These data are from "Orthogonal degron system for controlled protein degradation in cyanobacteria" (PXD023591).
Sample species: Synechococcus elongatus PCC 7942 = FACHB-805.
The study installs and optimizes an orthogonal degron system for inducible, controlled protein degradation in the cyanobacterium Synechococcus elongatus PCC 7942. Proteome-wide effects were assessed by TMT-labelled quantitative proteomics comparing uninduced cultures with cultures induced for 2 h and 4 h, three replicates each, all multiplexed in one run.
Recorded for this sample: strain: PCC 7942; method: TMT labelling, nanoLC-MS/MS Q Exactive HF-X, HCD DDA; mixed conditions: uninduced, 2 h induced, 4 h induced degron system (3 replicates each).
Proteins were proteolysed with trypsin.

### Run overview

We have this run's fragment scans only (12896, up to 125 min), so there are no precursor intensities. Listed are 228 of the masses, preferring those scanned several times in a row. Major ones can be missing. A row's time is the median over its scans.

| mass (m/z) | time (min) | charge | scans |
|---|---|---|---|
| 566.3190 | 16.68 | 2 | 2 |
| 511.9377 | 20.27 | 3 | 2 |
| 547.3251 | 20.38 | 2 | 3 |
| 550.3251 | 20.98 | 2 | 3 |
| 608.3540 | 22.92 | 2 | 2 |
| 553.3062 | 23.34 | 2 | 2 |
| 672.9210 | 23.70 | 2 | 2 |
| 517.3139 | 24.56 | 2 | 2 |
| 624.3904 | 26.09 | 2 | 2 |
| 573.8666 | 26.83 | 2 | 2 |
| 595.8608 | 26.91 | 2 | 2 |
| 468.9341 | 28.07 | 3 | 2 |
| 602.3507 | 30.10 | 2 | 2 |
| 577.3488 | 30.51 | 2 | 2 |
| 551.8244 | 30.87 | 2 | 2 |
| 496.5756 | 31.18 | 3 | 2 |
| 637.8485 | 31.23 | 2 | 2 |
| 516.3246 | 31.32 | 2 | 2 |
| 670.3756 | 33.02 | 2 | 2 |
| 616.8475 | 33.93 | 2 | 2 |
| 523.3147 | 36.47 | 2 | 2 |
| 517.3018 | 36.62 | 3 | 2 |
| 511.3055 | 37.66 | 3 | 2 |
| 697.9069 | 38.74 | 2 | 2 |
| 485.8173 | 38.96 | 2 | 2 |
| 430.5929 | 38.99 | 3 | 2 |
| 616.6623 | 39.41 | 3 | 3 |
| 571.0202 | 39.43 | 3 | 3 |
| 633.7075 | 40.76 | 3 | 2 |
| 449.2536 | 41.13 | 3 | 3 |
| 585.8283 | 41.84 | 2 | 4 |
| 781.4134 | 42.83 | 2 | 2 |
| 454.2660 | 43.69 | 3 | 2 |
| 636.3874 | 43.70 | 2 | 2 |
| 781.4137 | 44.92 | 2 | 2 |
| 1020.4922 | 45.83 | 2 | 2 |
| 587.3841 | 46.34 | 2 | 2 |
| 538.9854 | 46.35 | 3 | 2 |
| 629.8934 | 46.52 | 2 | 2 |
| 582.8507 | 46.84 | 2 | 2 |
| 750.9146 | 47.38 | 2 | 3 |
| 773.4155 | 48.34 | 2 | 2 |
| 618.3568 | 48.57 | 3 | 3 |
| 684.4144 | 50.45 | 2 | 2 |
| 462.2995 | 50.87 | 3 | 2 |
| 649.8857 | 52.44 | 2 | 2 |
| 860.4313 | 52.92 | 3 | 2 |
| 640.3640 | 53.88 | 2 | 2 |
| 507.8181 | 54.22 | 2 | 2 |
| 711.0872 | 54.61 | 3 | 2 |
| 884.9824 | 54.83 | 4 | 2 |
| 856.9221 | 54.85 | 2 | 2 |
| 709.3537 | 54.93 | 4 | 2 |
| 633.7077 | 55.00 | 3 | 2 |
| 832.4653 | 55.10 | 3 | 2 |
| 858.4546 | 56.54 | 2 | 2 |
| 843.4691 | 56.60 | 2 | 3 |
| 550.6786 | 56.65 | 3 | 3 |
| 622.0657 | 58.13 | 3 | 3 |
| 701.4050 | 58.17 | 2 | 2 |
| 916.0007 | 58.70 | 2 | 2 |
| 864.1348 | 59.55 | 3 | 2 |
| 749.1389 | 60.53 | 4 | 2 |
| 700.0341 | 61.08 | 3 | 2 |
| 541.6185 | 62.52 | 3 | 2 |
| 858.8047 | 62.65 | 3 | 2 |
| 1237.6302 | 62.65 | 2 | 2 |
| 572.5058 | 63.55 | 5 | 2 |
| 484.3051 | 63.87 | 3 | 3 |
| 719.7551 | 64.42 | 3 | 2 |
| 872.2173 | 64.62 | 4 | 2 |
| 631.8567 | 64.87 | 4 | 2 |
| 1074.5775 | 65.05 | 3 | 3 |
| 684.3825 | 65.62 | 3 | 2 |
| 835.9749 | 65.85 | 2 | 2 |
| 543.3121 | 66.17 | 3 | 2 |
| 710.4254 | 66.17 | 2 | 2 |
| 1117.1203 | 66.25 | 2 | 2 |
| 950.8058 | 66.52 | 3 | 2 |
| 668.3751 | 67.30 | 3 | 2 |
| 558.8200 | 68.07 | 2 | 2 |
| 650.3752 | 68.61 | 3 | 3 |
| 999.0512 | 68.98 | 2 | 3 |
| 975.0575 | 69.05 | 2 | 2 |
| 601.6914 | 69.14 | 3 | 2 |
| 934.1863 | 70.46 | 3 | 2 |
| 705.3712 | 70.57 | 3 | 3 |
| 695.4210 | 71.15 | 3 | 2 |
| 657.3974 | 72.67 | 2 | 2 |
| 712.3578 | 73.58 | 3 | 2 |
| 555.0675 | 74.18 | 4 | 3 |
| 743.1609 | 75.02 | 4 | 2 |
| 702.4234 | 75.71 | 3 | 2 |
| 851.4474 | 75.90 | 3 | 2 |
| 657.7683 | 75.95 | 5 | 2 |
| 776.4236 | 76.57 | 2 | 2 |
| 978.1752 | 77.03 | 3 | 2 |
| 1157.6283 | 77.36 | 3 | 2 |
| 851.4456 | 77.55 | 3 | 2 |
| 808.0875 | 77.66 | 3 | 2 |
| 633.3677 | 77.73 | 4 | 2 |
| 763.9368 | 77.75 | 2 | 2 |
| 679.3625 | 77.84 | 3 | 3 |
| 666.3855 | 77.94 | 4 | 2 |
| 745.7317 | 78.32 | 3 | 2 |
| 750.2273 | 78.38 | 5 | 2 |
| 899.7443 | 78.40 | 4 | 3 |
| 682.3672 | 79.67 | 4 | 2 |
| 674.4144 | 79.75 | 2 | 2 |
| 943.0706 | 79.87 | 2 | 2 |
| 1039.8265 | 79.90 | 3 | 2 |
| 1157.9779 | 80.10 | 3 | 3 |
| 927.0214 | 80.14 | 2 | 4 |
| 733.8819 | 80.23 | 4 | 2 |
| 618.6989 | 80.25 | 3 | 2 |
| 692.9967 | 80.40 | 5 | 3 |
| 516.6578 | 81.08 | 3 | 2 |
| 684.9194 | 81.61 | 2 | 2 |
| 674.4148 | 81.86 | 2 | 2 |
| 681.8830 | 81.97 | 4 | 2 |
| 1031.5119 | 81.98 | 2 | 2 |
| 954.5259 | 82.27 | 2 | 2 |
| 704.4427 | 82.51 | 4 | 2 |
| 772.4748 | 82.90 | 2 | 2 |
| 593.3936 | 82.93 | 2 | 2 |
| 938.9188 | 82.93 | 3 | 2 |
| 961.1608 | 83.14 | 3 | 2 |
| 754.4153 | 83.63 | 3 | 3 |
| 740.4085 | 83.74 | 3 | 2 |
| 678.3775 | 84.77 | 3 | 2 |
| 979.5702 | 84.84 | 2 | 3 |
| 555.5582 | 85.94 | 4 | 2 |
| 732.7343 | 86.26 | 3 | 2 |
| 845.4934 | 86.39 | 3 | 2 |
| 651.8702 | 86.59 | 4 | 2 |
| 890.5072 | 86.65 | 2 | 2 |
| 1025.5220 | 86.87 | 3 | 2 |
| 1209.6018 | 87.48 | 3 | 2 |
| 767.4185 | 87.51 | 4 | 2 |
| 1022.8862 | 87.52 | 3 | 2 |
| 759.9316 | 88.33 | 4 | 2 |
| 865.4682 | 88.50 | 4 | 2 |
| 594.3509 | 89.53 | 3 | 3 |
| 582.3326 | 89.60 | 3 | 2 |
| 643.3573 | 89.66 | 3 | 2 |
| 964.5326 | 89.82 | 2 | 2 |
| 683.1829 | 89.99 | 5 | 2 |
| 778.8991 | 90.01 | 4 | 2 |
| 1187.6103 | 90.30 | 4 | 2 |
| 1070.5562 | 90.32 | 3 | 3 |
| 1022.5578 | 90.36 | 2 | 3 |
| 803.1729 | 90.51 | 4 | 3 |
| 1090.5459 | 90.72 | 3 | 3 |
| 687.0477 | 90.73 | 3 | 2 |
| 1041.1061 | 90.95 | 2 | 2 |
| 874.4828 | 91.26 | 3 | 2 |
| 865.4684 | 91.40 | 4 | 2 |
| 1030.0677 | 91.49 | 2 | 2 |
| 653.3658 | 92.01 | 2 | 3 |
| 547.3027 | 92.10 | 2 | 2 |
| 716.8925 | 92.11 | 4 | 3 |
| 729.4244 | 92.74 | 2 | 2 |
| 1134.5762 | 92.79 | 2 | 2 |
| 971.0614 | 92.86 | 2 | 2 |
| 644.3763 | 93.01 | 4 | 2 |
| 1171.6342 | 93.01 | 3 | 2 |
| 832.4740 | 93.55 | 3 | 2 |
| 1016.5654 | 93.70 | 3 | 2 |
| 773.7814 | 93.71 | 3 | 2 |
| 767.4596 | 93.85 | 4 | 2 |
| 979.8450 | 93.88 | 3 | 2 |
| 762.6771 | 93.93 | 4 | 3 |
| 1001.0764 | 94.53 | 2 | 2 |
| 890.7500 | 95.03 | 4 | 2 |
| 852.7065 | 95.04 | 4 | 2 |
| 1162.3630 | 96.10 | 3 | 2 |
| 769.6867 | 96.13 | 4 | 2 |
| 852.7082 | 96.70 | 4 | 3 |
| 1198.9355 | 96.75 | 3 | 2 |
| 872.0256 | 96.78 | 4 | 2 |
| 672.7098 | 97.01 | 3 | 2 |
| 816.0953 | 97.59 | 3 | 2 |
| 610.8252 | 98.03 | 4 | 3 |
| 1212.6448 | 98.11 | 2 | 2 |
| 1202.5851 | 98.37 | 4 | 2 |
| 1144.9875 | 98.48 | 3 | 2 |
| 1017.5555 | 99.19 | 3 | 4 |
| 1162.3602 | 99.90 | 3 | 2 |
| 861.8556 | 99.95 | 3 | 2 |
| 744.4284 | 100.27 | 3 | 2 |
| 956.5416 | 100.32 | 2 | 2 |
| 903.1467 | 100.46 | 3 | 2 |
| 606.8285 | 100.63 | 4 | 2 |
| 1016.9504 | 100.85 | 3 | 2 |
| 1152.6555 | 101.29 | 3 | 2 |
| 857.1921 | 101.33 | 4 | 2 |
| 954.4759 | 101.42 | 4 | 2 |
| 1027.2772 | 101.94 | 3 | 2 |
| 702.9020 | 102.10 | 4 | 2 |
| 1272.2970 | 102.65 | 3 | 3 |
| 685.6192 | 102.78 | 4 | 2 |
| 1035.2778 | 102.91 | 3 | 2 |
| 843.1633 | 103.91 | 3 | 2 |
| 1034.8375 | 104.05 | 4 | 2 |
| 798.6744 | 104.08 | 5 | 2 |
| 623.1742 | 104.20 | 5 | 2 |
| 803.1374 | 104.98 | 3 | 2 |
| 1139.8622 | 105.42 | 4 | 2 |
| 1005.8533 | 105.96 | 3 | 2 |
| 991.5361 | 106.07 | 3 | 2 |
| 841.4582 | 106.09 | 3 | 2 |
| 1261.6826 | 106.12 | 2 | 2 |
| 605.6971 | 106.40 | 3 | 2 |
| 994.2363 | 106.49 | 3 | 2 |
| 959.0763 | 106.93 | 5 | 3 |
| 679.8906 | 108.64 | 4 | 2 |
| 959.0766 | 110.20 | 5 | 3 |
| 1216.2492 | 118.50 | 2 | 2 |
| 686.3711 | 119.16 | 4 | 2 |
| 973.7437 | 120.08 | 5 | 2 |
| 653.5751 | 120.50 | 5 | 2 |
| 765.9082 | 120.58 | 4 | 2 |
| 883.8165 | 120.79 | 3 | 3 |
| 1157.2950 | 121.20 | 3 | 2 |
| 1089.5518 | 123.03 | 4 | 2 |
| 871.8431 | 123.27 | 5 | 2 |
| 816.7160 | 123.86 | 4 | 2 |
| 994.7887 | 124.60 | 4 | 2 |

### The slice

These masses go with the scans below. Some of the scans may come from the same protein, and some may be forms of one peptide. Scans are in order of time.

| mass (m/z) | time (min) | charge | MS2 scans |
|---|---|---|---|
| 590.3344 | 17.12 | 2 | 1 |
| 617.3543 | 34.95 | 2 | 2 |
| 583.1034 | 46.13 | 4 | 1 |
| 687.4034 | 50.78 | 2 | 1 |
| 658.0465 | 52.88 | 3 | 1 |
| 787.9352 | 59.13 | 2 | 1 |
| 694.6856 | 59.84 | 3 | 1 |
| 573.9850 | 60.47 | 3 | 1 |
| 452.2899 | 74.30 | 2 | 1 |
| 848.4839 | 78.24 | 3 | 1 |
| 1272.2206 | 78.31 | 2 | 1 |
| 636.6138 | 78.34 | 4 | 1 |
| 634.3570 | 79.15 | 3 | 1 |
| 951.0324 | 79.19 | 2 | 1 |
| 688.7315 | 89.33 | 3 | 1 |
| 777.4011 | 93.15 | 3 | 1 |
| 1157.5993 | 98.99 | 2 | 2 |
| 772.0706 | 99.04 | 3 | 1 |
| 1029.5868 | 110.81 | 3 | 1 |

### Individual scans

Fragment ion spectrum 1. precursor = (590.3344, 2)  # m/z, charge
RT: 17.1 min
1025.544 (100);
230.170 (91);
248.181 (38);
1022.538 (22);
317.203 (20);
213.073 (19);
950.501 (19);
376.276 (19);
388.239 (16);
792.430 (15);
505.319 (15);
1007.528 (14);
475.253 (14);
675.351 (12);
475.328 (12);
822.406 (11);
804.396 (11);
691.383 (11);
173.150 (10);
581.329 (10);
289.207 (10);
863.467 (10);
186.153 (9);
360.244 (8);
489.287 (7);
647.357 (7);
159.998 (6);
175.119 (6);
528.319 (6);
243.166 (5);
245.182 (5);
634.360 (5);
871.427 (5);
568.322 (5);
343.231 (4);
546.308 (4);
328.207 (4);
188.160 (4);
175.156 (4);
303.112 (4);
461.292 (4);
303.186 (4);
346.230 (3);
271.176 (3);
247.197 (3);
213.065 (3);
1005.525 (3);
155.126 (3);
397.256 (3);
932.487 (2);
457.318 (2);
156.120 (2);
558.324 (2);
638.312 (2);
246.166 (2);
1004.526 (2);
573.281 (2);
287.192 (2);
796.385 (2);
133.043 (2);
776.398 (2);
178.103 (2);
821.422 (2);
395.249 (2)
Proposed peptides:
  [TMT6plex]-SATGEEK[TMT6plex], near certain
From: DUF4079 domain-containing protein (Synpcc7942_0398, Q31R89)
Peak identities:
| m/z | ion |
|---|---|
| 230.170 | intact tag |
| 289.207 | a1 |
| 317.203 | b1 |
| 360.244 | a2 |
| 376.276 | y1 |
| 388.239 | b2 |
| 461.292 | a3 |
| 489.287 | b3 |
| 505.319 | y2 |
| 546.308 | b4 |
| 581.329 | p-H2O(2+) |
| 634.360 | y3 |
| 647.357 | a5 |
| 675.351 | b5 |
| 691.383 | y4 |
| 776.398 | a6 |
| 792.430 | y5 |
| 804.396 | b6 |
| 863.467 | y6 |

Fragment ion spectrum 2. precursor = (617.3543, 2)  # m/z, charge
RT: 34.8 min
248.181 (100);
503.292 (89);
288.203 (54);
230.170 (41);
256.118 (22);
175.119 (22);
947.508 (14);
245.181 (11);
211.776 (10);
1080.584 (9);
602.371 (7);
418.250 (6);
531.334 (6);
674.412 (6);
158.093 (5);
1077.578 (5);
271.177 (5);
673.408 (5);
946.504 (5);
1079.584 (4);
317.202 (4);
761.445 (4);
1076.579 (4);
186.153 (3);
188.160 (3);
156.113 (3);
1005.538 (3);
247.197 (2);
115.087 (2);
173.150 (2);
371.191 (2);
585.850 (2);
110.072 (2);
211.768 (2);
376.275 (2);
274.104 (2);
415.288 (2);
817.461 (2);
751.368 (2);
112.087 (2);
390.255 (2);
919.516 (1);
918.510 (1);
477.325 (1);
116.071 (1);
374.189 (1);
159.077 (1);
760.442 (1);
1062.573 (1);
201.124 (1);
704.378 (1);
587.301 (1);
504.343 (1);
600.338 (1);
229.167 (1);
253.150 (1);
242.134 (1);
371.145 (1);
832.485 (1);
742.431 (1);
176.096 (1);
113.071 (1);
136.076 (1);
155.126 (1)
Proposed peptides:
  [TMT6plex]-STLAASADLR, near certain
From: ATP synthase subunit delta (atpH, Q31RF2)
Peak identities:
| m/z | ion |
|---|---|
| 112.087 | immonium R-NH3 |
| 158.093 | y1-NH3 |
| 175.119 | y1 |
| 230.170 | intact tag |
| 271.177 | y2-NH3 |
| 274.104 | internal SAD |
| 288.203 | y2 |
| 317.202 | b1 |
| 390.255 | a2 |
| 418.250 | b2 |
| 531.334 | b3 |
| 602.371 | b4 |
| 673.408 | b5 |
| 742.431 | b6-H2O |
| 760.442 | b6 |
| 918.510 | a8 |
| 919.516 | a8 iso1 |
| 946.504 | b8 |

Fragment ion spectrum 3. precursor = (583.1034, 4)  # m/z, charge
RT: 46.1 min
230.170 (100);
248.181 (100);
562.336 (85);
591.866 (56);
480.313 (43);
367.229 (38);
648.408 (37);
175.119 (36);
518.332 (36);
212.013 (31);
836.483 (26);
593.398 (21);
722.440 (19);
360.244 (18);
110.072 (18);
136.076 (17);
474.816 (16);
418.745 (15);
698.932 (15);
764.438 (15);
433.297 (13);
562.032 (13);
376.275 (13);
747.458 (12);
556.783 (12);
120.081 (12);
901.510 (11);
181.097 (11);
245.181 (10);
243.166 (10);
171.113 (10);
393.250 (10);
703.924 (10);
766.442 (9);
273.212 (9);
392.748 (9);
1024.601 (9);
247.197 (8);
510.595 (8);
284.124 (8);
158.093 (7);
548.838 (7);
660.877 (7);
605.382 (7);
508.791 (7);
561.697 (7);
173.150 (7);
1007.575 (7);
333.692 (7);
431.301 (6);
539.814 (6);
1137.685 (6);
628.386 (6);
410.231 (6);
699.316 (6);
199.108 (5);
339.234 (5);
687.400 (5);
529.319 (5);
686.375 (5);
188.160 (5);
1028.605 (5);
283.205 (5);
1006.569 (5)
Proposed peptides:
  [TMT6plex]-HLLENPTLFSSQK[TMT6plex]K[TMT6plex], near certain
From: ATP synthase subunit delta (atpH, Q31RF2)
Peak identities:
| m/z | ion |
|---|---|
| 110.072 | immonium H |
| 120.081 | immonium F |
| 230.170 | intact tag |
| 245.181 | y2(3+) |
| 339.234 | a1 |
| 367.229 | b1 |
| 376.275 | y1 |
| 410.231 | b5-NH3(2+) |
| 418.745 | b5(2+) |
| 431.301 | y3(2+) |
| 474.816 | y4(2+) |
| 480.313 | b2 |
| 508.791 | b7-H2O(2+) |
| 518.332 | y5(2+) |
| 591.866 | y6(2+) |
| 593.398 | b3 |
| 648.408 | y7(2+) |
| 698.932 | y8(2+) |
| 722.440 | b4 |
| 747.458 | y9(2+) |
| 836.483 | b5 |

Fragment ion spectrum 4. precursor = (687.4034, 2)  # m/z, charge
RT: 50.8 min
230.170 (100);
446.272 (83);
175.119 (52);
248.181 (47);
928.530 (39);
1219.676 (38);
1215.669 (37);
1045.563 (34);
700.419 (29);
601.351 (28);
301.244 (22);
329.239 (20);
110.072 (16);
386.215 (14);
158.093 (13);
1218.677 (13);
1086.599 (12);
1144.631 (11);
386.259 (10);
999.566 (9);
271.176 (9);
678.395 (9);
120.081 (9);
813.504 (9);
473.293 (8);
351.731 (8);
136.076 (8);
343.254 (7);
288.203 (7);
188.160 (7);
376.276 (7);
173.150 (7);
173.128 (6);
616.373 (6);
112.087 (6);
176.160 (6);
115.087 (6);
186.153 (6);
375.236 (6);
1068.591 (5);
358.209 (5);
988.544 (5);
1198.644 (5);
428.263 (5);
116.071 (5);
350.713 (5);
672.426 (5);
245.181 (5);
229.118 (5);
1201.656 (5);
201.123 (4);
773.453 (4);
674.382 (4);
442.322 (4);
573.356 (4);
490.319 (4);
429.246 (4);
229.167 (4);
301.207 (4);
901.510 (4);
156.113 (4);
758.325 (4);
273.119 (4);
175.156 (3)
Proposed peptides:
  [TMT6plex]-VGSQVLDASLR, near certain
From: ATP synthase subunit delta (atpH, Q31RF2)
Peak identities:
| m/z | ion |
|---|---|
| 112.087 | immonium R-NH3 |
| 158.093 | y1-NH3 |
| 173.128 | internal SL-CO |
| 175.119 | y1 |
| 201.123 | internal SL |
| 229.118 | internal LD |
| 230.170 | intact tag |
| 271.176 | y2-NH3 |
| 273.119 | internal GSQ |
| 288.203 | y2 |
| 301.244 | a1 |
| 329.239 | b1 |
| 358.209 | y3-NH3 |
| 375.236 | y3 |
| 386.259 | b2 |
| 428.263 | y4-H2O |
| 429.246 | y4-NH3 |
| 446.272 | y4 |
| 473.293 | b3 |
| 573.356 | a4 |
| 601.351 | b4 |
| 672.426 | a5 |
| 674.382 | y6 |
| 678.395 | p-H2O(2+) |
| 700.419 | b5 |
| 773.453 | y7 |
| 813.504 | b6 |
| 901.510 | y8 |
| 928.530 | b7 |
| 988.544 | y9 |
| 999.566 | b8 |
| 1045.563 | y10 |
| 1068.591 | b9-H2O |
| 1086.599 | b9 |

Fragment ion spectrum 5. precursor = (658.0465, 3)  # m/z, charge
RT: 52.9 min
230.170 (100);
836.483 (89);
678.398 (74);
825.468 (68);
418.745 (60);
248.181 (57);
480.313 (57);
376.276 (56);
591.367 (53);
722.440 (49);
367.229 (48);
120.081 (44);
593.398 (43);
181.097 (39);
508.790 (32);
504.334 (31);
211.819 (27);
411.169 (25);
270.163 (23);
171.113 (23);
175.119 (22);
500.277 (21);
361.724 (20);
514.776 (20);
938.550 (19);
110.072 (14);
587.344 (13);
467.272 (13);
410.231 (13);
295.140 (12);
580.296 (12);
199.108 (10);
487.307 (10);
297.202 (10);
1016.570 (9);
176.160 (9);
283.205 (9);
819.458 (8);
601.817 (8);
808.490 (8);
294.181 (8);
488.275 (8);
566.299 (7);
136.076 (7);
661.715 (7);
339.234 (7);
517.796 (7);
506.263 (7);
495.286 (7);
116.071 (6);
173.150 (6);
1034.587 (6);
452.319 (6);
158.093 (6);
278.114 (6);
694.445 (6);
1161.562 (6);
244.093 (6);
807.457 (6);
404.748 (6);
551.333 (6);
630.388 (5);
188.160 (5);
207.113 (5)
Relative to scan 3, this peptide measures about 357.27 Da lighter. The peaks in common include that scan's b1, b2, b3, b4, b5, b5(2+) and y1.
Proposed peptides:
  [TMT6plex]-HLLENPTLFSSQK[TMT6plex], near certain
From: ATP synthase subunit delta (atpH, Q31RF2)
Peak identities:
| m/z | ion |
|---|---|
| 110.072 | immonium H |
| 120.081 | immonium F |
| 171.113 | internal PT-CO |
| 181.097 | internal PT-H2O |
| 199.108 | internal PT |
| 230.170 | intact tag |
| 244.093 | internal EN |
| 297.202 | b3(2+) |
| 339.234 | a1 |
| 361.724 | b4(2+) |
| 367.229 | b1 |
| 376.276 | y1 |
| 410.231 | b5-NH3(2+) |
| 418.745 | b5(2+) |
| 452.319 | a2 |
| 467.272 | b6(2+) |
| 480.313 | b2 |
| 487.307 | y2-NH3 |
| 504.334 | y2 |
| 508.790 | b7-H2O(2+) |
| 517.796 | b7(2+) |
| 591.367 | y3 |
| 593.398 | b3 |
| 678.398 | y4 |
| 694.445 | a4 |
| 722.440 | b4 |
| 807.457 | y5-H2O |
| 808.490 | a5 |
| 819.458 | b5-NH3 |
| 825.468 | y5 |
| 836.483 | b5 |
| 938.550 | y6 |
| 1016.570 | b7-H2O |
| 1034.587 | b7 |

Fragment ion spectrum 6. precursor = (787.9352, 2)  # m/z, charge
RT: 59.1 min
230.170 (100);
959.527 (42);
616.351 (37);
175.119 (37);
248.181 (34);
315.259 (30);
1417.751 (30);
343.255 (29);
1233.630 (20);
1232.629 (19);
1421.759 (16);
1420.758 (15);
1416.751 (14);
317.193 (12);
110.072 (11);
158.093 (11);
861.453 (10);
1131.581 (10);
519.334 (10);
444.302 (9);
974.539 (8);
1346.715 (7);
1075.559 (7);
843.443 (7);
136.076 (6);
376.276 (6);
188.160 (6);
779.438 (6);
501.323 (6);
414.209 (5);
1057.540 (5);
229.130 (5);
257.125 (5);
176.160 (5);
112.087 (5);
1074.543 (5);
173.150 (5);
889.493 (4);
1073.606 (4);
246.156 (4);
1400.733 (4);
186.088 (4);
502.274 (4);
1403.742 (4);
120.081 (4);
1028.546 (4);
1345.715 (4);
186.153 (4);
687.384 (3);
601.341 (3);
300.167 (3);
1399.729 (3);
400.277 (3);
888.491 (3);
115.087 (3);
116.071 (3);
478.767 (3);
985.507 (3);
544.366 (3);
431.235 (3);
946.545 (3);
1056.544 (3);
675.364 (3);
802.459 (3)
Proposed peptides:
  [TMT6plex]-GWGALSEAGSAIAR, toss-up
From: Glycerol dehydrogenase (Synpcc7942_2285, Q31KV4), if the peptide is right
Peak identities:
| m/z | ion |
|---|---|
| 112.087 | immonium R-NH3 |
| 158.093 | y1-NH3 |
| 175.119 | y1 |
| 229.130 | y2-NH3 |
| 230.170 | intact tag |
| 246.156 | y2 |
| 431.235 | y9(2+) |
| 478.767 | y10-H2O(2+) |
| 601.341 | b4 |
| 843.443 | y9-H2O |
| 861.453 | y9 |
| 974.539 | y10 |
| 1028.546 | y11-NH3 |
| 1400.733 | b13 |

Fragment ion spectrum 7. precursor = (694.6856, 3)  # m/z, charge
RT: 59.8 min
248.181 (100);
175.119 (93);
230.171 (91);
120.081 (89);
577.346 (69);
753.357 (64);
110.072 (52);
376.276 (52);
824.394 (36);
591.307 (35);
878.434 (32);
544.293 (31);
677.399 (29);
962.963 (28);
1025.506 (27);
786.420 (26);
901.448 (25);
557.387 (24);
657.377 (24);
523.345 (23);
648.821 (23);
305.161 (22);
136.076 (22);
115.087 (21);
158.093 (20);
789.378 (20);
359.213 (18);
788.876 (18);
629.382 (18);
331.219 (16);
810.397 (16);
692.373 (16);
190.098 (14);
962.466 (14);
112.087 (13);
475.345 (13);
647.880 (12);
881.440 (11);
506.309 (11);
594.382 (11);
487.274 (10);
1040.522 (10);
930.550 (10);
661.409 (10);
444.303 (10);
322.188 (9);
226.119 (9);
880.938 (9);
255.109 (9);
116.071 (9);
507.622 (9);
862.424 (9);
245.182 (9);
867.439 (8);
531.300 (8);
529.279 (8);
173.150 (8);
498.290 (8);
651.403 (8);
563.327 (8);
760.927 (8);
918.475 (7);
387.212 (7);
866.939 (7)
Proposed peptides:
  [TMT6plex]-EQGLEDRFGEDAALFR, near certain
From: ATP synthase subunit delta (atpH, Q31RF2)
Peak identities:
| m/z | ion |
|---|---|
| 112.087 | immonium R-NH3 |
| 120.081 | immonium F |
| 158.093 | y1-NH3 |
| 175.119 | y1 |
| 230.171 | intact tag |
| 305.161 | y2-NH3 |
| 322.188 | y2 |
| 331.219 | a1 |
| 359.213 | b1 |
| 487.274 | b2 |
| 506.309 | y4 |
| 529.279 | b7(2+) |
| 544.293 | b3 |
| 577.346 | y5 |
| 591.307 | y10(2+) |
| 629.382 | a4 |
| 648.821 | y11(2+) |
| 657.377 | b4 |
| 692.373 | y6 |
| 753.357 | b11(2+) |
| 786.420 | b5 |
| 788.876 | b12(2+) |
| 789.378 | b12(2+) iso1 |
| 824.394 | b13(2+) |
| 862.424 | y15(2+) |
| 878.434 | y8 |
| 880.938 | b14(2+) |
| 881.440 | b14(2+) iso1 |
| 901.448 | b6 |
| 1025.506 | y9 |
| 1040.522 | b7-NH3 |

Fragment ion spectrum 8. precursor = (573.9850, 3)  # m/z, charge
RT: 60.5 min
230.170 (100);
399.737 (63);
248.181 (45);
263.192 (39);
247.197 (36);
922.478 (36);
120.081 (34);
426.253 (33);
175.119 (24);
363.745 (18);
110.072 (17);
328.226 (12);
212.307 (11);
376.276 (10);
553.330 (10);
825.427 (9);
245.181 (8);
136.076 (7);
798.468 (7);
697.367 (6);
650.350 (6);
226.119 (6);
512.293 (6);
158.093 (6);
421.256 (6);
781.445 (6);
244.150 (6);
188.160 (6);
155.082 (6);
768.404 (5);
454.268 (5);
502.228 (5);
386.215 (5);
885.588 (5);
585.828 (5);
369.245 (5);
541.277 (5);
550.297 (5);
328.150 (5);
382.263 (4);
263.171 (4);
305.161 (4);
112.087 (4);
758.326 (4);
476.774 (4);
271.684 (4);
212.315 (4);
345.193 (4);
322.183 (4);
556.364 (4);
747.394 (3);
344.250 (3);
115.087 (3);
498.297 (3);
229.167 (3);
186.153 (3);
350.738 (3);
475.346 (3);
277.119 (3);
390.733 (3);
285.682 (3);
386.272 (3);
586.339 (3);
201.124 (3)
Proposed peptides:
  [TMT6plex]-RPSLDPGAFEVFR, near certain
From: AB hydrolase-1 domain-containing protein (Synpcc7942_2532, Q31K57)
Peak identities:
| m/z | ion |
|---|---|
| 112.087 | immonium R-NH3 |
| 120.081 | immonium F |
| 158.093 | y1-NH3 |
| 175.119 | y1 |
| 226.119 | internal PGA |
| 230.170 | intact tag |
| 285.682 | b3(2+) |
| 305.161 | y2-NH3 |
| 386.272 | b1 |
| 390.733 | b5-H2O(2+) |
| 399.737 | b5(2+) |
| 421.256 | y3 |
| 476.774 | b7(2+) |
| 502.228 | internal PGAFE |
| 512.293 | b8(2+) |
| 550.297 | y4 |
| 553.330 | b3-NH3 |
| 585.828 | b9(2+) |
| 650.350 | b10(2+) |
| 697.367 | y5 |
| 768.404 | y6 |
| 781.445 | b5-NH3 |
| 798.468 | b5 |
| 825.427 | y7 |
| 922.478 | y8 |

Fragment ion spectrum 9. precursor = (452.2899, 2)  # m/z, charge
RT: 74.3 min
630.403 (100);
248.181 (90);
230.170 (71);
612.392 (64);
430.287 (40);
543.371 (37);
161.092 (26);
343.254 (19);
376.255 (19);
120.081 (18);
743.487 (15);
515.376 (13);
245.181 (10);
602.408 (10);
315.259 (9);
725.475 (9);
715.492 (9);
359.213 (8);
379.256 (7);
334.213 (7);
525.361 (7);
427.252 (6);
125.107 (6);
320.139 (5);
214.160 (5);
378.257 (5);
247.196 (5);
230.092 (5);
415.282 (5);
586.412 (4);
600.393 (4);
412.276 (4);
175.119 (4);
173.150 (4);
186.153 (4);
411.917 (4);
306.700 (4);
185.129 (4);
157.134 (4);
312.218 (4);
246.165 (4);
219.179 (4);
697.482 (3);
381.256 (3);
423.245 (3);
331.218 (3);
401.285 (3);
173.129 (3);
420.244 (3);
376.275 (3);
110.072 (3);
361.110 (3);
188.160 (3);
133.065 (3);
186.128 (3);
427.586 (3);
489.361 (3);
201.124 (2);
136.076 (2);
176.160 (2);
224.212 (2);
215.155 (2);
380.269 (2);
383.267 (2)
Proposed peptides:
  [TMT6plex]-ISISLAA, very likely
From: ATP synthase subunit delta (atpH, Q31RF2)
Peak identities:
| m/z | ion |
|---|---|
| 157.134 | internal LA-CO |
| 161.092 | y2 |
| 173.129 | internal SI-CO |
| 185.129 | internal LA |
| 201.124 | internal SI |
| 230.170 | intact tag |
| 315.259 | a1 |
| 343.254 | b1 |
| 412.276 | b2-H2O |
| 430.287 | b2 |
| 515.376 | a3 |
| 525.361 | b3-H2O |
| 543.371 | b3 |
| 602.408 | a4 |
| 612.392 | b4-H2O |
| 630.403 | b4 |
| 715.492 | a5 |
| 725.475 | b5-H2O |
| 743.487 | b5 |

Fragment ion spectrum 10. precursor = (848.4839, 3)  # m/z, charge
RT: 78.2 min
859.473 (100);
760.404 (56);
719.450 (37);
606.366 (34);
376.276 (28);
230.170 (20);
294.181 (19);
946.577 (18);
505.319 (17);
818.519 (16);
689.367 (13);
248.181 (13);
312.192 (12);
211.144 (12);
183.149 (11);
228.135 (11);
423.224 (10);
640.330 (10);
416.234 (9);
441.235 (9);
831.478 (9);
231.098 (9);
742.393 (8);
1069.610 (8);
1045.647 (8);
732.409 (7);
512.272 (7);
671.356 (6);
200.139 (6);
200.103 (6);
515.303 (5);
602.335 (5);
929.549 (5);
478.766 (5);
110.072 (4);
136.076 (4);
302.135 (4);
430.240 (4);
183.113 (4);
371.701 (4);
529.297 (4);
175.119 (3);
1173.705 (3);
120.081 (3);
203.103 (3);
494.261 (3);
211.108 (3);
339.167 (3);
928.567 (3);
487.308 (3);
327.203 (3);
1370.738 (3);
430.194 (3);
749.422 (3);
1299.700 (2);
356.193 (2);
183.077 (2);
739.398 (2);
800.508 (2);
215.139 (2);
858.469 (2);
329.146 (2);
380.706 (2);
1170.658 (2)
Proposed peptides:
  [TMT6plex]-ADVSSAVPLTEAQVQVITEK[TMT6plex], near certain
From: ATP synthase subunit delta (atpH, Q31RF2)
Peak identities:
| m/z | ion |
|---|---|
| 183.149 | internal PL-CO |
| 200.103 | internal AQ |
| 200.139 | internal QV-CO |
| 203.103 | internal TE-CO |
| 211.144 | internal PL |
| 215.139 | internal LT |
| 228.135 | internal QV |
| 230.170 | intact tag |
| 231.098 | internal TE |
| 294.181 | internal PLT-H2O |
| 302.135 | internal DVS |
| 312.192 | internal PLT |
| 327.203 | internal VQV |
| 329.146 | internal EAQ |
| 356.193 | internal QVQ |
| 376.276 | y1 |
| 416.234 | b2 |
| 430.194 | internal TEAQ |
| 441.235 | internal PLTE |
| 487.308 | a3 |
| 505.319 | y2 |
| 512.272 | internal PLTEA |
| 515.303 | b3 |
| 602.335 | b4 |
| 606.366 | y3 |
| 640.330 | internal PLTEAQ |
| 671.356 | b5-H2O |
| 689.367 | b5 |
| 719.450 | y4 |
| 732.409 | a6 |
| 742.393 | b6-H2O |
| 760.404 | b6 |
| 800.508 | y5-H2O |
| 818.519 | y5 |
| 831.478 | a7 |
| 859.473 | b7 |
| 928.567 | y6-H2O |
| 929.549 | y6-NH3 |
| 946.577 | y6 |
| 1045.647 | y7 |
| 1069.610 | b9 |
| 1170.658 | b10 |
| 1173.705 | y8 |
| 1299.700 | b11 |
| 1370.738 | b12 |

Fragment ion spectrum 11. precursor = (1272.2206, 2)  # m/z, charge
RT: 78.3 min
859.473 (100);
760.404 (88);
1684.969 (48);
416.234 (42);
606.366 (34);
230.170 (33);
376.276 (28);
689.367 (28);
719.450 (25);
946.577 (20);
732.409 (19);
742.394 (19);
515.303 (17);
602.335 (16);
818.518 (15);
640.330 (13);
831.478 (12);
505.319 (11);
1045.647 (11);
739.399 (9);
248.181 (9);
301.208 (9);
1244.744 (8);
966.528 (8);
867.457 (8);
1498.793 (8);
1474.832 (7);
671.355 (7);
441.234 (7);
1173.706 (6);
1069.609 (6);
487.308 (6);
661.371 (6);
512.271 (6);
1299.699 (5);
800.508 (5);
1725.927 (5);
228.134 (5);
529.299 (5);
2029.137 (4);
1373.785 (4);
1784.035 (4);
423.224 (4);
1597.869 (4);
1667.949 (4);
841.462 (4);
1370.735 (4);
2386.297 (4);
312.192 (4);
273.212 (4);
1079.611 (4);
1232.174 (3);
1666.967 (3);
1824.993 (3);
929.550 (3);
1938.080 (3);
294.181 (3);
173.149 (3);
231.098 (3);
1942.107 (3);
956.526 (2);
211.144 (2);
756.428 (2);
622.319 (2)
The same neutral mass as scan 10, in a different charge state and at about the same time. Recurring here: scan 10's y1, y2, y3, y4, y5, y6, y7 and y8.
Proposed peptides:
  [TMT6plex]-ADVSSAVPLTEAQVQVITEK[TMT6plex], near certain
From: ATP synthase subunit delta (atpH, Q31RF2)
Peak identities:
| m/z | ion |
|---|---|
| 211.144 | internal PL |
| 228.134 | internal QV |
| 230.170 | intact tag |
| 231.098 | internal TE |
| 273.212 | a1 |
| 294.181 | internal PLT-H2O |
| 301.208 | b1 |
| 312.192 | internal PLT |
| 376.276 | y1 |
| 416.234 | b2 |
| 441.234 | internal PLTE |
| 487.308 | a3 |
| 505.319 | y2 |
| 512.271 | internal PLTEA |
| 515.303 | b3 |
| 602.335 | b4 |
| 606.366 | y3 |
| 640.330 | internal PLTEAQ |
| 661.371 | a5 |
| 671.355 | b5-H2O |
| 689.367 | b5 |
| 719.450 | y4 |
| 732.409 | a6 |
| 742.394 | b6-H2O |
| 760.404 | b6 |
| 800.508 | y5-H2O |
| 818.518 | y5 |
| 831.478 | a7 |
| 841.462 | b7-H2O |
| 859.473 | b7 |
| 929.550 | y6-NH3 |
| 946.577 | y6 |
| 956.526 | b8 |
| 1045.647 | y7 |
| 1069.609 | b9 |
| 1173.706 | y8 |
| 1244.744 | y9 |
| 1299.699 | b11 |
| 1370.735 | b12 |
| 1373.785 | y10 |
| 1474.832 | y11 |
| 1498.793 | b13 |
| 1597.869 | b14 |
| 1666.967 | y13-H2O |
| 1667.949 | y13-NH3 |
| 1684.969 | y13 |
| 1725.927 | b15 |
| 1784.035 | y14 |
| 1824.993 | b16 |
| 1938.080 | b17 |
| 1942.107 | y16 |
| 2029.137 | y17 |

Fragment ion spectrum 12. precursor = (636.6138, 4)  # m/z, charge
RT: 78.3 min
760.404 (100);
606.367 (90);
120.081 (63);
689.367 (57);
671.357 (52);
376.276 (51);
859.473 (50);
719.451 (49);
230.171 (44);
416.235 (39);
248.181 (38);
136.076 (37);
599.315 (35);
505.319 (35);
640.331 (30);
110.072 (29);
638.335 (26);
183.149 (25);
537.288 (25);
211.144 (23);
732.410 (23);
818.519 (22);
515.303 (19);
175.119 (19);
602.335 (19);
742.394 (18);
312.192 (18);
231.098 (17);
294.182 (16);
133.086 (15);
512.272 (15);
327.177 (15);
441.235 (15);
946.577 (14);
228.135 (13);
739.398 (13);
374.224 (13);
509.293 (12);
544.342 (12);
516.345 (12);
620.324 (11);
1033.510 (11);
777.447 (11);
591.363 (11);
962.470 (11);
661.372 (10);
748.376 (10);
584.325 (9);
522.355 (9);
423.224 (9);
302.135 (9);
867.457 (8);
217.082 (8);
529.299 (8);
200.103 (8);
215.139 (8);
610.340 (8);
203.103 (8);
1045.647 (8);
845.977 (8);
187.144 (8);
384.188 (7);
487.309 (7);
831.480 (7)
Same neutral mass as scan 11, in a different charge state and at about the same time. The peaks in common include that scan's b7, y1, y2, y3, y4, y5, y6 and y7.
Proposed peptides:
  [TMT6plex]-ADVSSAVPLTEAQVQVITEK[TMT6plex], near certain
From: ATP synthase subunit delta (atpH, Q31RF2)
Peak identities:
| m/z | ion |
|---|---|
| 183.149 | internal PL-CO |
| 187.144 | internal LT-CO |
| 200.103 | internal AQ |
| 203.103 | internal TE-CO |
| 211.144 | internal PL |
| 215.139 | internal LT |
| 228.135 | internal QV |
| 230.171 | intact tag |
| 231.098 | internal TE |
| 294.182 | internal PLT-H2O |
| 302.135 | internal DVS |
| 312.192 | internal PLT |
| 376.276 | y1 |
| 416.235 | b2 |
| 441.235 | internal PLTE |
| 487.309 | a3 |
| 505.319 | y2 |
| 512.272 | internal PLTEA |
| 515.303 | b3 |
| 584.325 | b4-H2O |
| 602.335 | b4 |
| 606.367 | y3 |
| 640.331 | internal PLTEAQ |
| 661.372 | a5 |
| 671.357 | b5-H2O |
| 689.367 | b5 |
| 719.451 | y4 |
| 732.410 | a6 |
| 742.394 | b6-H2O |
| 760.404 | b6 |
| 818.519 | y5 |
| 831.480 | a7 |
| 859.473 | b7 |
| 946.577 | y6 |
| 1045.647 | y7 |

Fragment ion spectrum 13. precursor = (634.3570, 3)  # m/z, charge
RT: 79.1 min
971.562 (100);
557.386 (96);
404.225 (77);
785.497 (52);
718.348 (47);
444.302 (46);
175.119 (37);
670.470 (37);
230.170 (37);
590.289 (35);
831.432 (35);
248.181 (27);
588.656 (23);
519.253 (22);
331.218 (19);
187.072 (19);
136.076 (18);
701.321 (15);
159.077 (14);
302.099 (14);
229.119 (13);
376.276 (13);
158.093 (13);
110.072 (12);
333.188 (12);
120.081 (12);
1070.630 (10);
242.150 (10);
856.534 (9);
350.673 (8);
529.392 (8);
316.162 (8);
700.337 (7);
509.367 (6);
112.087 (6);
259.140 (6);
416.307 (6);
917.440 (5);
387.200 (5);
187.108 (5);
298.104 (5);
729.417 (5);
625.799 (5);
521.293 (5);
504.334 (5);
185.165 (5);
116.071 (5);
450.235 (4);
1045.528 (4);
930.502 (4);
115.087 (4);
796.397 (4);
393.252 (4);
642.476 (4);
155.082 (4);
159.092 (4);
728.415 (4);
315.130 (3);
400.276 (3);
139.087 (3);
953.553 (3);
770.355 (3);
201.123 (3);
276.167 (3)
Proposed peptides:
  [TMT6plex]-TLLIDADVLQADAGTR, near certain
From: Ribonuclease PH (rph, Q31PB6)
Peak identities:
| m/z | ion |
|---|---|
| 112.087 | immonium R-NH3 |
| 158.093 | y1-NH3 |
| 159.077 | internal GT |
| 175.119 | y1 |
| 187.072 | internal DA |
| 201.123 | internal ID-CO |
| 229.119 | internal ID |
| 230.170 | intact tag |
| 242.150 | internal LQ |
| 259.140 | y2-NH3 |
| 276.167 | y2 |
| 302.099 | internal DAD |
| 315.130 | internal QAD |
| 316.162 | y3-NH3 |
| 331.218 | b1 |
| 333.188 | y3 |
| 350.673 | y7-H2O(2+) |
| 387.200 | y4-NH3 |
| 404.225 | y4 |
| 416.307 | a2 |
| 444.302 | b2 |
| 519.253 | y5 |
| 529.392 | a3 |
| 557.386 | b3 |
| 590.289 | y6 |
| 642.476 | a4 |
| 670.470 | b4 |
| 700.337 | y7-H2O |
| 701.321 | y7-NH3 |
| 718.348 | y7 |
| 785.497 | b5 |
| 831.432 | y8 |
| 856.534 | b6 |
| 930.502 | y9 |
| 953.553 | b7-H2O |
| 971.562 | b7 |
| 1045.528 | y10 |
| 1070.630 | b8 |

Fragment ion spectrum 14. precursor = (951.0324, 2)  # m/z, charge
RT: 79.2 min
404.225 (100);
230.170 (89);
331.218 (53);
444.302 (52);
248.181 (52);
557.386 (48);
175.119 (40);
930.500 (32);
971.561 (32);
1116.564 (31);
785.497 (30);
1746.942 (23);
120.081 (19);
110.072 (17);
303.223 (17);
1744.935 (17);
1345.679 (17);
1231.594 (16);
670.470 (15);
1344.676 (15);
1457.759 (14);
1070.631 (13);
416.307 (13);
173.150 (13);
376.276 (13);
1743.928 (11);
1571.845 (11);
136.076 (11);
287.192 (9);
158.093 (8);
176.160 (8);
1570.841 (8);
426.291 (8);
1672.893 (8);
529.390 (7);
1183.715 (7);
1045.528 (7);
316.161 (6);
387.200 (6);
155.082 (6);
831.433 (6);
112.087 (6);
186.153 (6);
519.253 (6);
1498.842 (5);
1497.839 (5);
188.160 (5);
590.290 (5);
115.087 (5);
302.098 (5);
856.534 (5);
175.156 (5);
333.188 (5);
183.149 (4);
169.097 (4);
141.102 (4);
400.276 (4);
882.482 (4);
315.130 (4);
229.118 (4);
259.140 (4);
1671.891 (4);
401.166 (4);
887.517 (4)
Same neutral mass as scan 13, in a different charge state and at about the same time. Shared peaks include that scan's y1, y3, y4, y5, y6, y8, y9 and y10.
Proposed peptides:
  [TMT6plex]-TLLIDADVLQADAGTR, near certain
From: Ribonuclease PH (rph, Q31PB6)
Peak identities:
| m/z | ion |
|---|---|
| 112.087 | immonium R-NH3 |
| 158.093 | y1-NH3 |
| 175.119 | y1 |
| 229.118 | internal ID |
| 230.170 | intact tag |
| 259.140 | y2-NH3 |
| 302.098 | internal DAD |
| 303.223 | a1 |
| 315.130 | internal QAD |
| 316.161 | y3-NH3 |
| 331.218 | b1 |
| 333.188 | y3 |
| 387.200 | y4-NH3 |
| 401.166 | internal DADV |
| 404.225 | y4 |
| 416.307 | a2 |
| 426.291 | b2-H2O |
| 444.302 | b2 |
| 519.253 | y5 |
| 529.390 | a3 |
| 557.386 | b3 |
| 590.290 | y6 |
| 670.470 | b4 |
| 785.497 | b5 |
| 831.433 | y8 |
| 856.534 | b6 |
| 930.500 | y9 |
| 971.561 | b7 |
| 1045.528 | y10 |
| 1070.631 | b8 |
| 1116.564 | y11 |
| 1183.715 | b9 |
| 1231.594 | y12 |
| 1344.676 | y13 |
| 1345.679 | y13 iso1 |
| 1457.759 | y14 |
| 1497.839 | b12 |
| 1498.842 | b12 iso1 |
| 1570.841 | y15 |
| 1571.845 | y15 iso1 |

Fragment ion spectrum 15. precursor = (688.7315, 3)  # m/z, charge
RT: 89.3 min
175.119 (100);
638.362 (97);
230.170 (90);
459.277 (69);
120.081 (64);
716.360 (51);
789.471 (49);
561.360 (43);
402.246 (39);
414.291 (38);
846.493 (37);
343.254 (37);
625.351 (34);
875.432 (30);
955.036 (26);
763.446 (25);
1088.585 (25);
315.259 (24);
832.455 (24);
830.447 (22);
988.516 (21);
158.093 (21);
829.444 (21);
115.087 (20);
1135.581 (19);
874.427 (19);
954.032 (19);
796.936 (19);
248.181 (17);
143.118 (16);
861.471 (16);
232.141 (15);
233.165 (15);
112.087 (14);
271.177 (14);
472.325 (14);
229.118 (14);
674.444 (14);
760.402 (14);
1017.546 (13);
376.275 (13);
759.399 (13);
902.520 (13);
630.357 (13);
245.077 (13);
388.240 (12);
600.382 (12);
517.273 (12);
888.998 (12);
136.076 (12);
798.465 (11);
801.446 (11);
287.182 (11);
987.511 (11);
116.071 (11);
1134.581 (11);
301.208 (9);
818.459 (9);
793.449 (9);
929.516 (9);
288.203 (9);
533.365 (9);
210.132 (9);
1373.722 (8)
Proposed peptides:
  [TMT6plex]-IAFLDGIADRYQALLR, near certain
From: ATP synthase subunit delta (atpH, Q31RF2)
Peak identities:
| m/z | ion |
|---|---|
| 112.087 | immonium R-NH3 |
| 120.081 | immonium F |
| 136.076 | immonium Y |
| 158.093 | y1-NH3 |
| 175.119 | y1 |
| 229.118 | internal LD |
| 230.170 | intact tag |
| 271.177 | y2-NH3 |
| 288.203 | y2 |
| 315.259 | a1 |
| 343.254 | b1 |
| 414.291 | b2 |
| 472.325 | y4 |
| 533.365 | a3 |
| 561.360 | b3 |
| 600.382 | y5 |
| 638.362 | y11(2+) |
| 674.444 | b4 |
| 763.446 | y6 |
| 789.471 | b5 |
| 796.936 | b12(2+) |
| 832.455 | b13(2+) |
| 846.493 | b6 |
| 861.471 | y15(2+) |
| 888.998 | b14(2+) |
| 902.520 | y7-NH3 |
| 1017.546 | y8-NH3 |
| 1088.585 | y9-NH3 |
| 1373.722 | y12-NH3 |
Probable co-eluting peptide: [TMT6plex]-ASAPC[Carbamidomethyl]IVFIDEIDAVGR/3 at m/z 688.03, with y2 232.141, b2 388.240, y4 402.246, b3 459.277, y5 517.273, y6 630.357, b5 716.360, y7 759.399, b6 829.444, y8 874.427, y9 987.511, y10 1134.581

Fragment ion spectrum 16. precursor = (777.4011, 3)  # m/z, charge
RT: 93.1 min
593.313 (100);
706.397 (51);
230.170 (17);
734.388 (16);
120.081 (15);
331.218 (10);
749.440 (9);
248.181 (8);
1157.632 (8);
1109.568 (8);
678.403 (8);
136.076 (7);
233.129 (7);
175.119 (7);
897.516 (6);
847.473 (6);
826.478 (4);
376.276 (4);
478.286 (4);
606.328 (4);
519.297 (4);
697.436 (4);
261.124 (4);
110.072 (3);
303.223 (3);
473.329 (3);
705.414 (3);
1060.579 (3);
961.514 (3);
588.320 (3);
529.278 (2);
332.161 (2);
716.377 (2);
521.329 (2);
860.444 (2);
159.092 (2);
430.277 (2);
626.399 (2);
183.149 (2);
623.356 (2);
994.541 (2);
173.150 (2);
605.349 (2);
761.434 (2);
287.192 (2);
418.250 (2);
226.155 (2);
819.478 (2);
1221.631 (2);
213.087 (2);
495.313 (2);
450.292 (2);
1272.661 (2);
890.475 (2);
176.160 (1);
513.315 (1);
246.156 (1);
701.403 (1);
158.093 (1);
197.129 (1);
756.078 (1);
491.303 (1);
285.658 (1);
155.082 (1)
Proposed peptides:
  [TMT6plex]-TSTSQLFDPYAEALM[Oxidation]AIAR, near certain
From: ATP synthase subunit delta (atpH, Q31RF2)
Peak identities:
| m/z | ion |
|---|---|
| 120.081 | immonium F |
| 136.076 | immonium Y |
| 158.093 | y1-NH3 |
| 175.119 | y1 |
| 230.170 | intact tag |
| 246.156 | y2 |
| 303.223 | a1 |
| 331.218 | b1 |
| 332.161 | internal PYA |
| 418.250 | b2 |
| 430.277 | y4 |
| 491.303 | a3 |
| 513.315 | y5-CH4SO |
| 519.297 | b3 |
| 588.320 | b4-H2O |
| 606.328 | b4 |
| 626.399 | y6-CH4SO |
| 697.436 | y7-CH4SO |
| 706.397 | a5 |
| 716.377 | b5-H2O |
| 734.388 | b5 |
| 761.434 | y7 |
| 819.478 | a6 |
| 826.478 | y8-CH4SO |
| 847.473 | b6 |
| 890.475 | y8 |
| 897.516 | y9-CH4SO |
| 961.514 | y9 |
| 994.541 | b7 |
| 1060.579 | y10-CH4SO |
| 1109.568 | b8 |
| 1157.632 | y11-CH4SO |
| 1221.631 | y11 |
| 1272.661 | y12-CH4SO |

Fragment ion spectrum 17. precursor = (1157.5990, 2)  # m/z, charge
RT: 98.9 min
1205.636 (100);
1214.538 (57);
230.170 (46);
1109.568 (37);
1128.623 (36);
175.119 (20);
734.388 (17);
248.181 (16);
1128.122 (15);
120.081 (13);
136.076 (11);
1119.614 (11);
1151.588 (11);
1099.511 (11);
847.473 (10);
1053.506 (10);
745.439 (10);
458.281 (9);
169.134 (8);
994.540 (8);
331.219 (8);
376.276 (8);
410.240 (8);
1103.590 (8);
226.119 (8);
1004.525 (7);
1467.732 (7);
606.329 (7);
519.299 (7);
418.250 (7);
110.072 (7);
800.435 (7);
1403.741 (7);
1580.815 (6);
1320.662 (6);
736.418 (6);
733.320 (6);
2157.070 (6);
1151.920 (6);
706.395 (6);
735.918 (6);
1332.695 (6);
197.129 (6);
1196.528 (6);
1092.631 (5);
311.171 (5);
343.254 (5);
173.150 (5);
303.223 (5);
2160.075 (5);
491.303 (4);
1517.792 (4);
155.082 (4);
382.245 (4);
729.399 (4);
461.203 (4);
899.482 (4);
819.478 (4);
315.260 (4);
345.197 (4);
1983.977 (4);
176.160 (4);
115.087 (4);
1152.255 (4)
Relative to scan 16, the neutral mass is about 16.00 Da lighter. The peaks in common include that scan's b2, b3, b4, b5, b6, b7, b8 and y1. Moved by the same mass: scan 16's y7 to 745.439, y11 to 1205.636.
Proposed peptides:
  [TMT6plex]-TSTSQLFDPYAEALMAIAR, near certain
From: ATP synthase subunit delta (atpH, Q31RF2)
Peak identities:
| m/z | ion |
|---|---|
| 120.081 | immonium F |
| 136.076 | immonium Y |
| 175.119 | y1 |
| 230.170 | intact tag |
| 303.223 | a1 |
| 331.219 | b1 |
| 418.250 | b2 |
| 461.203 | internal PYAE |
| 491.303 | a3 |
| 519.299 | b3 |
| 606.329 | b4 |
| 706.395 | a5 |
| 734.388 | b5 |
| 745.439 | y7 |
| 819.478 | a6 |
| 847.473 | b6 |
| 994.540 | b7 |
| 1109.568 | b8 |
| 1205.636 | y11 |
| 1320.662 | y12 |
| 1467.732 | y13 |
| 1580.815 | y14 |
| 1983.977 | y18 |

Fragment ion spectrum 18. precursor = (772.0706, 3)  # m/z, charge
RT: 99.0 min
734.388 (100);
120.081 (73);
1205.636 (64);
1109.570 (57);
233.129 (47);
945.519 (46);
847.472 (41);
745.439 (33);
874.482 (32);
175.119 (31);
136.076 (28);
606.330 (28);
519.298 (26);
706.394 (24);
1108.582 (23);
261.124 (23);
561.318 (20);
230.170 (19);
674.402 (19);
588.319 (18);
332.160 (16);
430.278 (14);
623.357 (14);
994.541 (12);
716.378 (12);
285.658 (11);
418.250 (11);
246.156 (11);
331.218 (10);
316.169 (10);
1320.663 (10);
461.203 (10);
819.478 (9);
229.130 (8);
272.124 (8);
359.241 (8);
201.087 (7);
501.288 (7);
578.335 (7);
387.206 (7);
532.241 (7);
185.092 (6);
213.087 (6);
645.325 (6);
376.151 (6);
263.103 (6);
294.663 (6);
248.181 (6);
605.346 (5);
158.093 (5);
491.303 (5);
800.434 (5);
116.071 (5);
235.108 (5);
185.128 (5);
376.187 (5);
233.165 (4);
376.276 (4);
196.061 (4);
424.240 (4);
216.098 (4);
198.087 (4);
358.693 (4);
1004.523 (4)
Same neutral mass as scan 17, in a different charge state and at about the same time. Recurring here: scan 17's b5, b6, b7, b8, y1, y7, y11 and y12.
Proposed peptides:
  [TMT6plex]-TSTSQLFDPYAEALMAIAR, near certain
From: ATP synthase subunit delta (atpH, Q31RF2)
Peak identities:
| m/z | ion |
|---|---|
| 120.081 | immonium F |
| 136.076 | immonium Y |
| 158.093 | y1-NH3 |
| 175.119 | y1 |
| 185.092 | internal DP-CO |
| 185.128 | internal AL |
| 198.087 | internal SQ-H2O |
| 201.087 | internal AE |
| 213.087 | internal DP |
| 216.098 | internal SQ |
| 229.130 | y2-NH3 |
| 230.170 | intact tag |
| 233.129 | internal PY-CO |
| 235.108 | internal YA |
| 246.156 | y2 |
| 261.124 | internal PY |
| 263.103 | internal FD |
| 272.124 | internal AEA |
| 316.169 | internal ALM |
| 331.218 | b1 |
| 332.160 | internal PYA |
| 359.241 | y3 |
| 376.151 | internal DPY |
| 376.187 | internal LFD |
| 387.206 | internal ALMA |
| 418.250 | b2 |
| 430.278 | y4 |
| 461.203 | internal PYAE |
| 491.303 | a3 |
| 501.288 | b3-H2O |
| 519.298 | b3 |
| 532.241 | internal PYAEA |
| 561.318 | y5 |
| 578.335 | a4 |
| 588.319 | b4-H2O |
| 606.330 | b4 |
| 645.325 | internal PYAEAL |
| 674.402 | y6 |
| 706.394 | a5 |
| 716.378 | b5-H2O |
| 734.388 | b5 |
| 745.439 | y7 |
| 819.478 | a6 |
| 847.472 | b6 |
| 874.482 | y8 |
| 945.519 | y9 |
| 994.541 | b7 |
| 1108.582 | y10 |
| 1109.570 | b8 |
| 1205.636 | y11 |
| 1320.663 | y12 |

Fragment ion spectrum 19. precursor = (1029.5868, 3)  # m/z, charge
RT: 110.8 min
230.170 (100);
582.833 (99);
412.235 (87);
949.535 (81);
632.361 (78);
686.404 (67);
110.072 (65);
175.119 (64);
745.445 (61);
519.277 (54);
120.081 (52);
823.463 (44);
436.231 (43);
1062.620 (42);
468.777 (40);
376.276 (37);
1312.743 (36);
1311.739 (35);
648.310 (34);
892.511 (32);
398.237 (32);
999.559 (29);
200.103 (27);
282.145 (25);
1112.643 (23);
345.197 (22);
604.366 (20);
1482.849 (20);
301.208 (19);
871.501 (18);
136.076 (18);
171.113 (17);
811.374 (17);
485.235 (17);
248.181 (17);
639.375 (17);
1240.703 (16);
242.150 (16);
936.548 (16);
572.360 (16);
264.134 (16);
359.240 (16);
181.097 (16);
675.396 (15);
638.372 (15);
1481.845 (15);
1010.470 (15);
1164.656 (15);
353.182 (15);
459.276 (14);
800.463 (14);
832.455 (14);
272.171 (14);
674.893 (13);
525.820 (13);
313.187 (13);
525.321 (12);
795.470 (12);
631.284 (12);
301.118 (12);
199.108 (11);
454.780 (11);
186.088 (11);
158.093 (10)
Proposed peptides:
  [TMT6plex]-TQLNHILDLAEQGIAQIQAAQLEALR, very likely
From: Ribonuclease PH (rph, Q31PB6)
Peak identities:
| m/z | ion |
|---|---|
| 110.072 | immonium H |
| 158.093 | y1-NH3 |
| 175.119 | y1 |
| 230.170 | intact tag |
| 242.150 | internal GIA |
| 313.187 | internal IAQ |
| 359.240 | y3 |
| 412.235 | b5(2+) |
| 459.276 | b2 |
| 468.777 | b6(2+) |
| 525.321 | b7(2+) |
| 525.820 | b7(2+) iso1 |
| 572.360 | b3 |
| 582.833 | b8(2+) |
| 639.375 | b9(2+) |
| 674.893 | b10(2+) |
| 675.396 | b10(2+) iso1 |
| 686.404 | b4 |
| 795.470 | a5 |
| 800.463 | y7 |
| 823.463 | b5 |
| 871.501 | y8 |
| 936.548 | b6 |
| 999.559 | y9 |
| 1112.643 | y10 |
| 1164.656 | b8 |
| 1240.703 | y11 |
| 1311.739 | y12 |
| 1312.743 | y12 iso1 |
| 1481.845 | y14 |
| 1482.849 | y14 iso1 |

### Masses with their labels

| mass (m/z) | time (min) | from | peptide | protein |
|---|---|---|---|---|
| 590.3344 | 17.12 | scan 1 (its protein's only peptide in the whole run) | [TMT6plex]-SATGEEK[TMT6plex] | DUF4079 domain-containing protein (Q31R89) (rests on one peptide) |
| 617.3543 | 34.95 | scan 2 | [TMT6plex]-STLAASADLR | atpH |
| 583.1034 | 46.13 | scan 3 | [TMT6plex]-HLLENPTLFSSQK[TMT6plex]K[TMT6plex] | atpH |
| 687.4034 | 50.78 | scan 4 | [TMT6plex]-VGSQVLDASLR | atpH |
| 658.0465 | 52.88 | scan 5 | [TMT6plex]-HLLENPTLFSSQK[TMT6plex] | atpH |
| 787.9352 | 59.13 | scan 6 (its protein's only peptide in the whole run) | [TMT6plex]-GWGALSEAGSAIAR (uncertain) | Glycerol dehydrogenase (Q31KV4), if the peptide is right (rests on one peptide) |
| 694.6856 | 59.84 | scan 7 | [TMT6plex]-EQGLEDRFGEDAALFR | atpH |
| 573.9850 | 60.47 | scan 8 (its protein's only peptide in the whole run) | [TMT6plex]-RPSLDPGAFEVFR | AB hydrolase-1 domain-containing protein (Q31K57) (rests on one peptide) |
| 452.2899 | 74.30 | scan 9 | [TMT6plex]-ISISLAA | atpH |
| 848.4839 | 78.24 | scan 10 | [TMT6plex]-ADVSSAVPLTEAQVQVITEK[TMT6plex] | atpH |
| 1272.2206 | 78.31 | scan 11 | [TMT6plex]-ADVSSAVPLTEAQVQVITEK[TMT6plex] | atpH |
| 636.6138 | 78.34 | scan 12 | [TMT6plex]-ADVSSAVPLTEAQVQVITEK[TMT6plex] | atpH |
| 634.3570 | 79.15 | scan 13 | [TMT6plex]-TLLIDADVLQADAGTR | rph |
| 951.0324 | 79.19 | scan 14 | [TMT6plex]-TLLIDADVLQADAGTR | rph |
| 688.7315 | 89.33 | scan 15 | [TMT6plex]-IAFLDGIADRYQALLR | atpH |
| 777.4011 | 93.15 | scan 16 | [TMT6plex]-TSTSQLFDPYAEALM[Oxidation]AIAR | atpH |
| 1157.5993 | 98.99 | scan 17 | [TMT6plex]-TSTSQLFDPYAEALMAIAR | atpH |
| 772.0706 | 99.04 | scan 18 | [TMT6plex]-TSTSQLFDPYAEALMAIAR | atpH |
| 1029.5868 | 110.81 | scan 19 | [TMT6plex]-TQLNHILDLAEQGIAQIQAAQLEALR | rph |

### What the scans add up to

- Scans 2, 3, 4, 5, 7, 9, 10, 11, 12, 15, 16, 17 and 18: 9 peptides of ATP synthase subunit delta (atpH, Q31RF2). These scans cover residues 2-60, 88-103, 111-130, 158-168 and 174-180 of its 180 residues.
- Scans 13, 14 and 19: 2 peptides of Ribonuclease PH (rph, Q31PB6). These scans cover residues 112-127 and 213-238 of its 238 residues.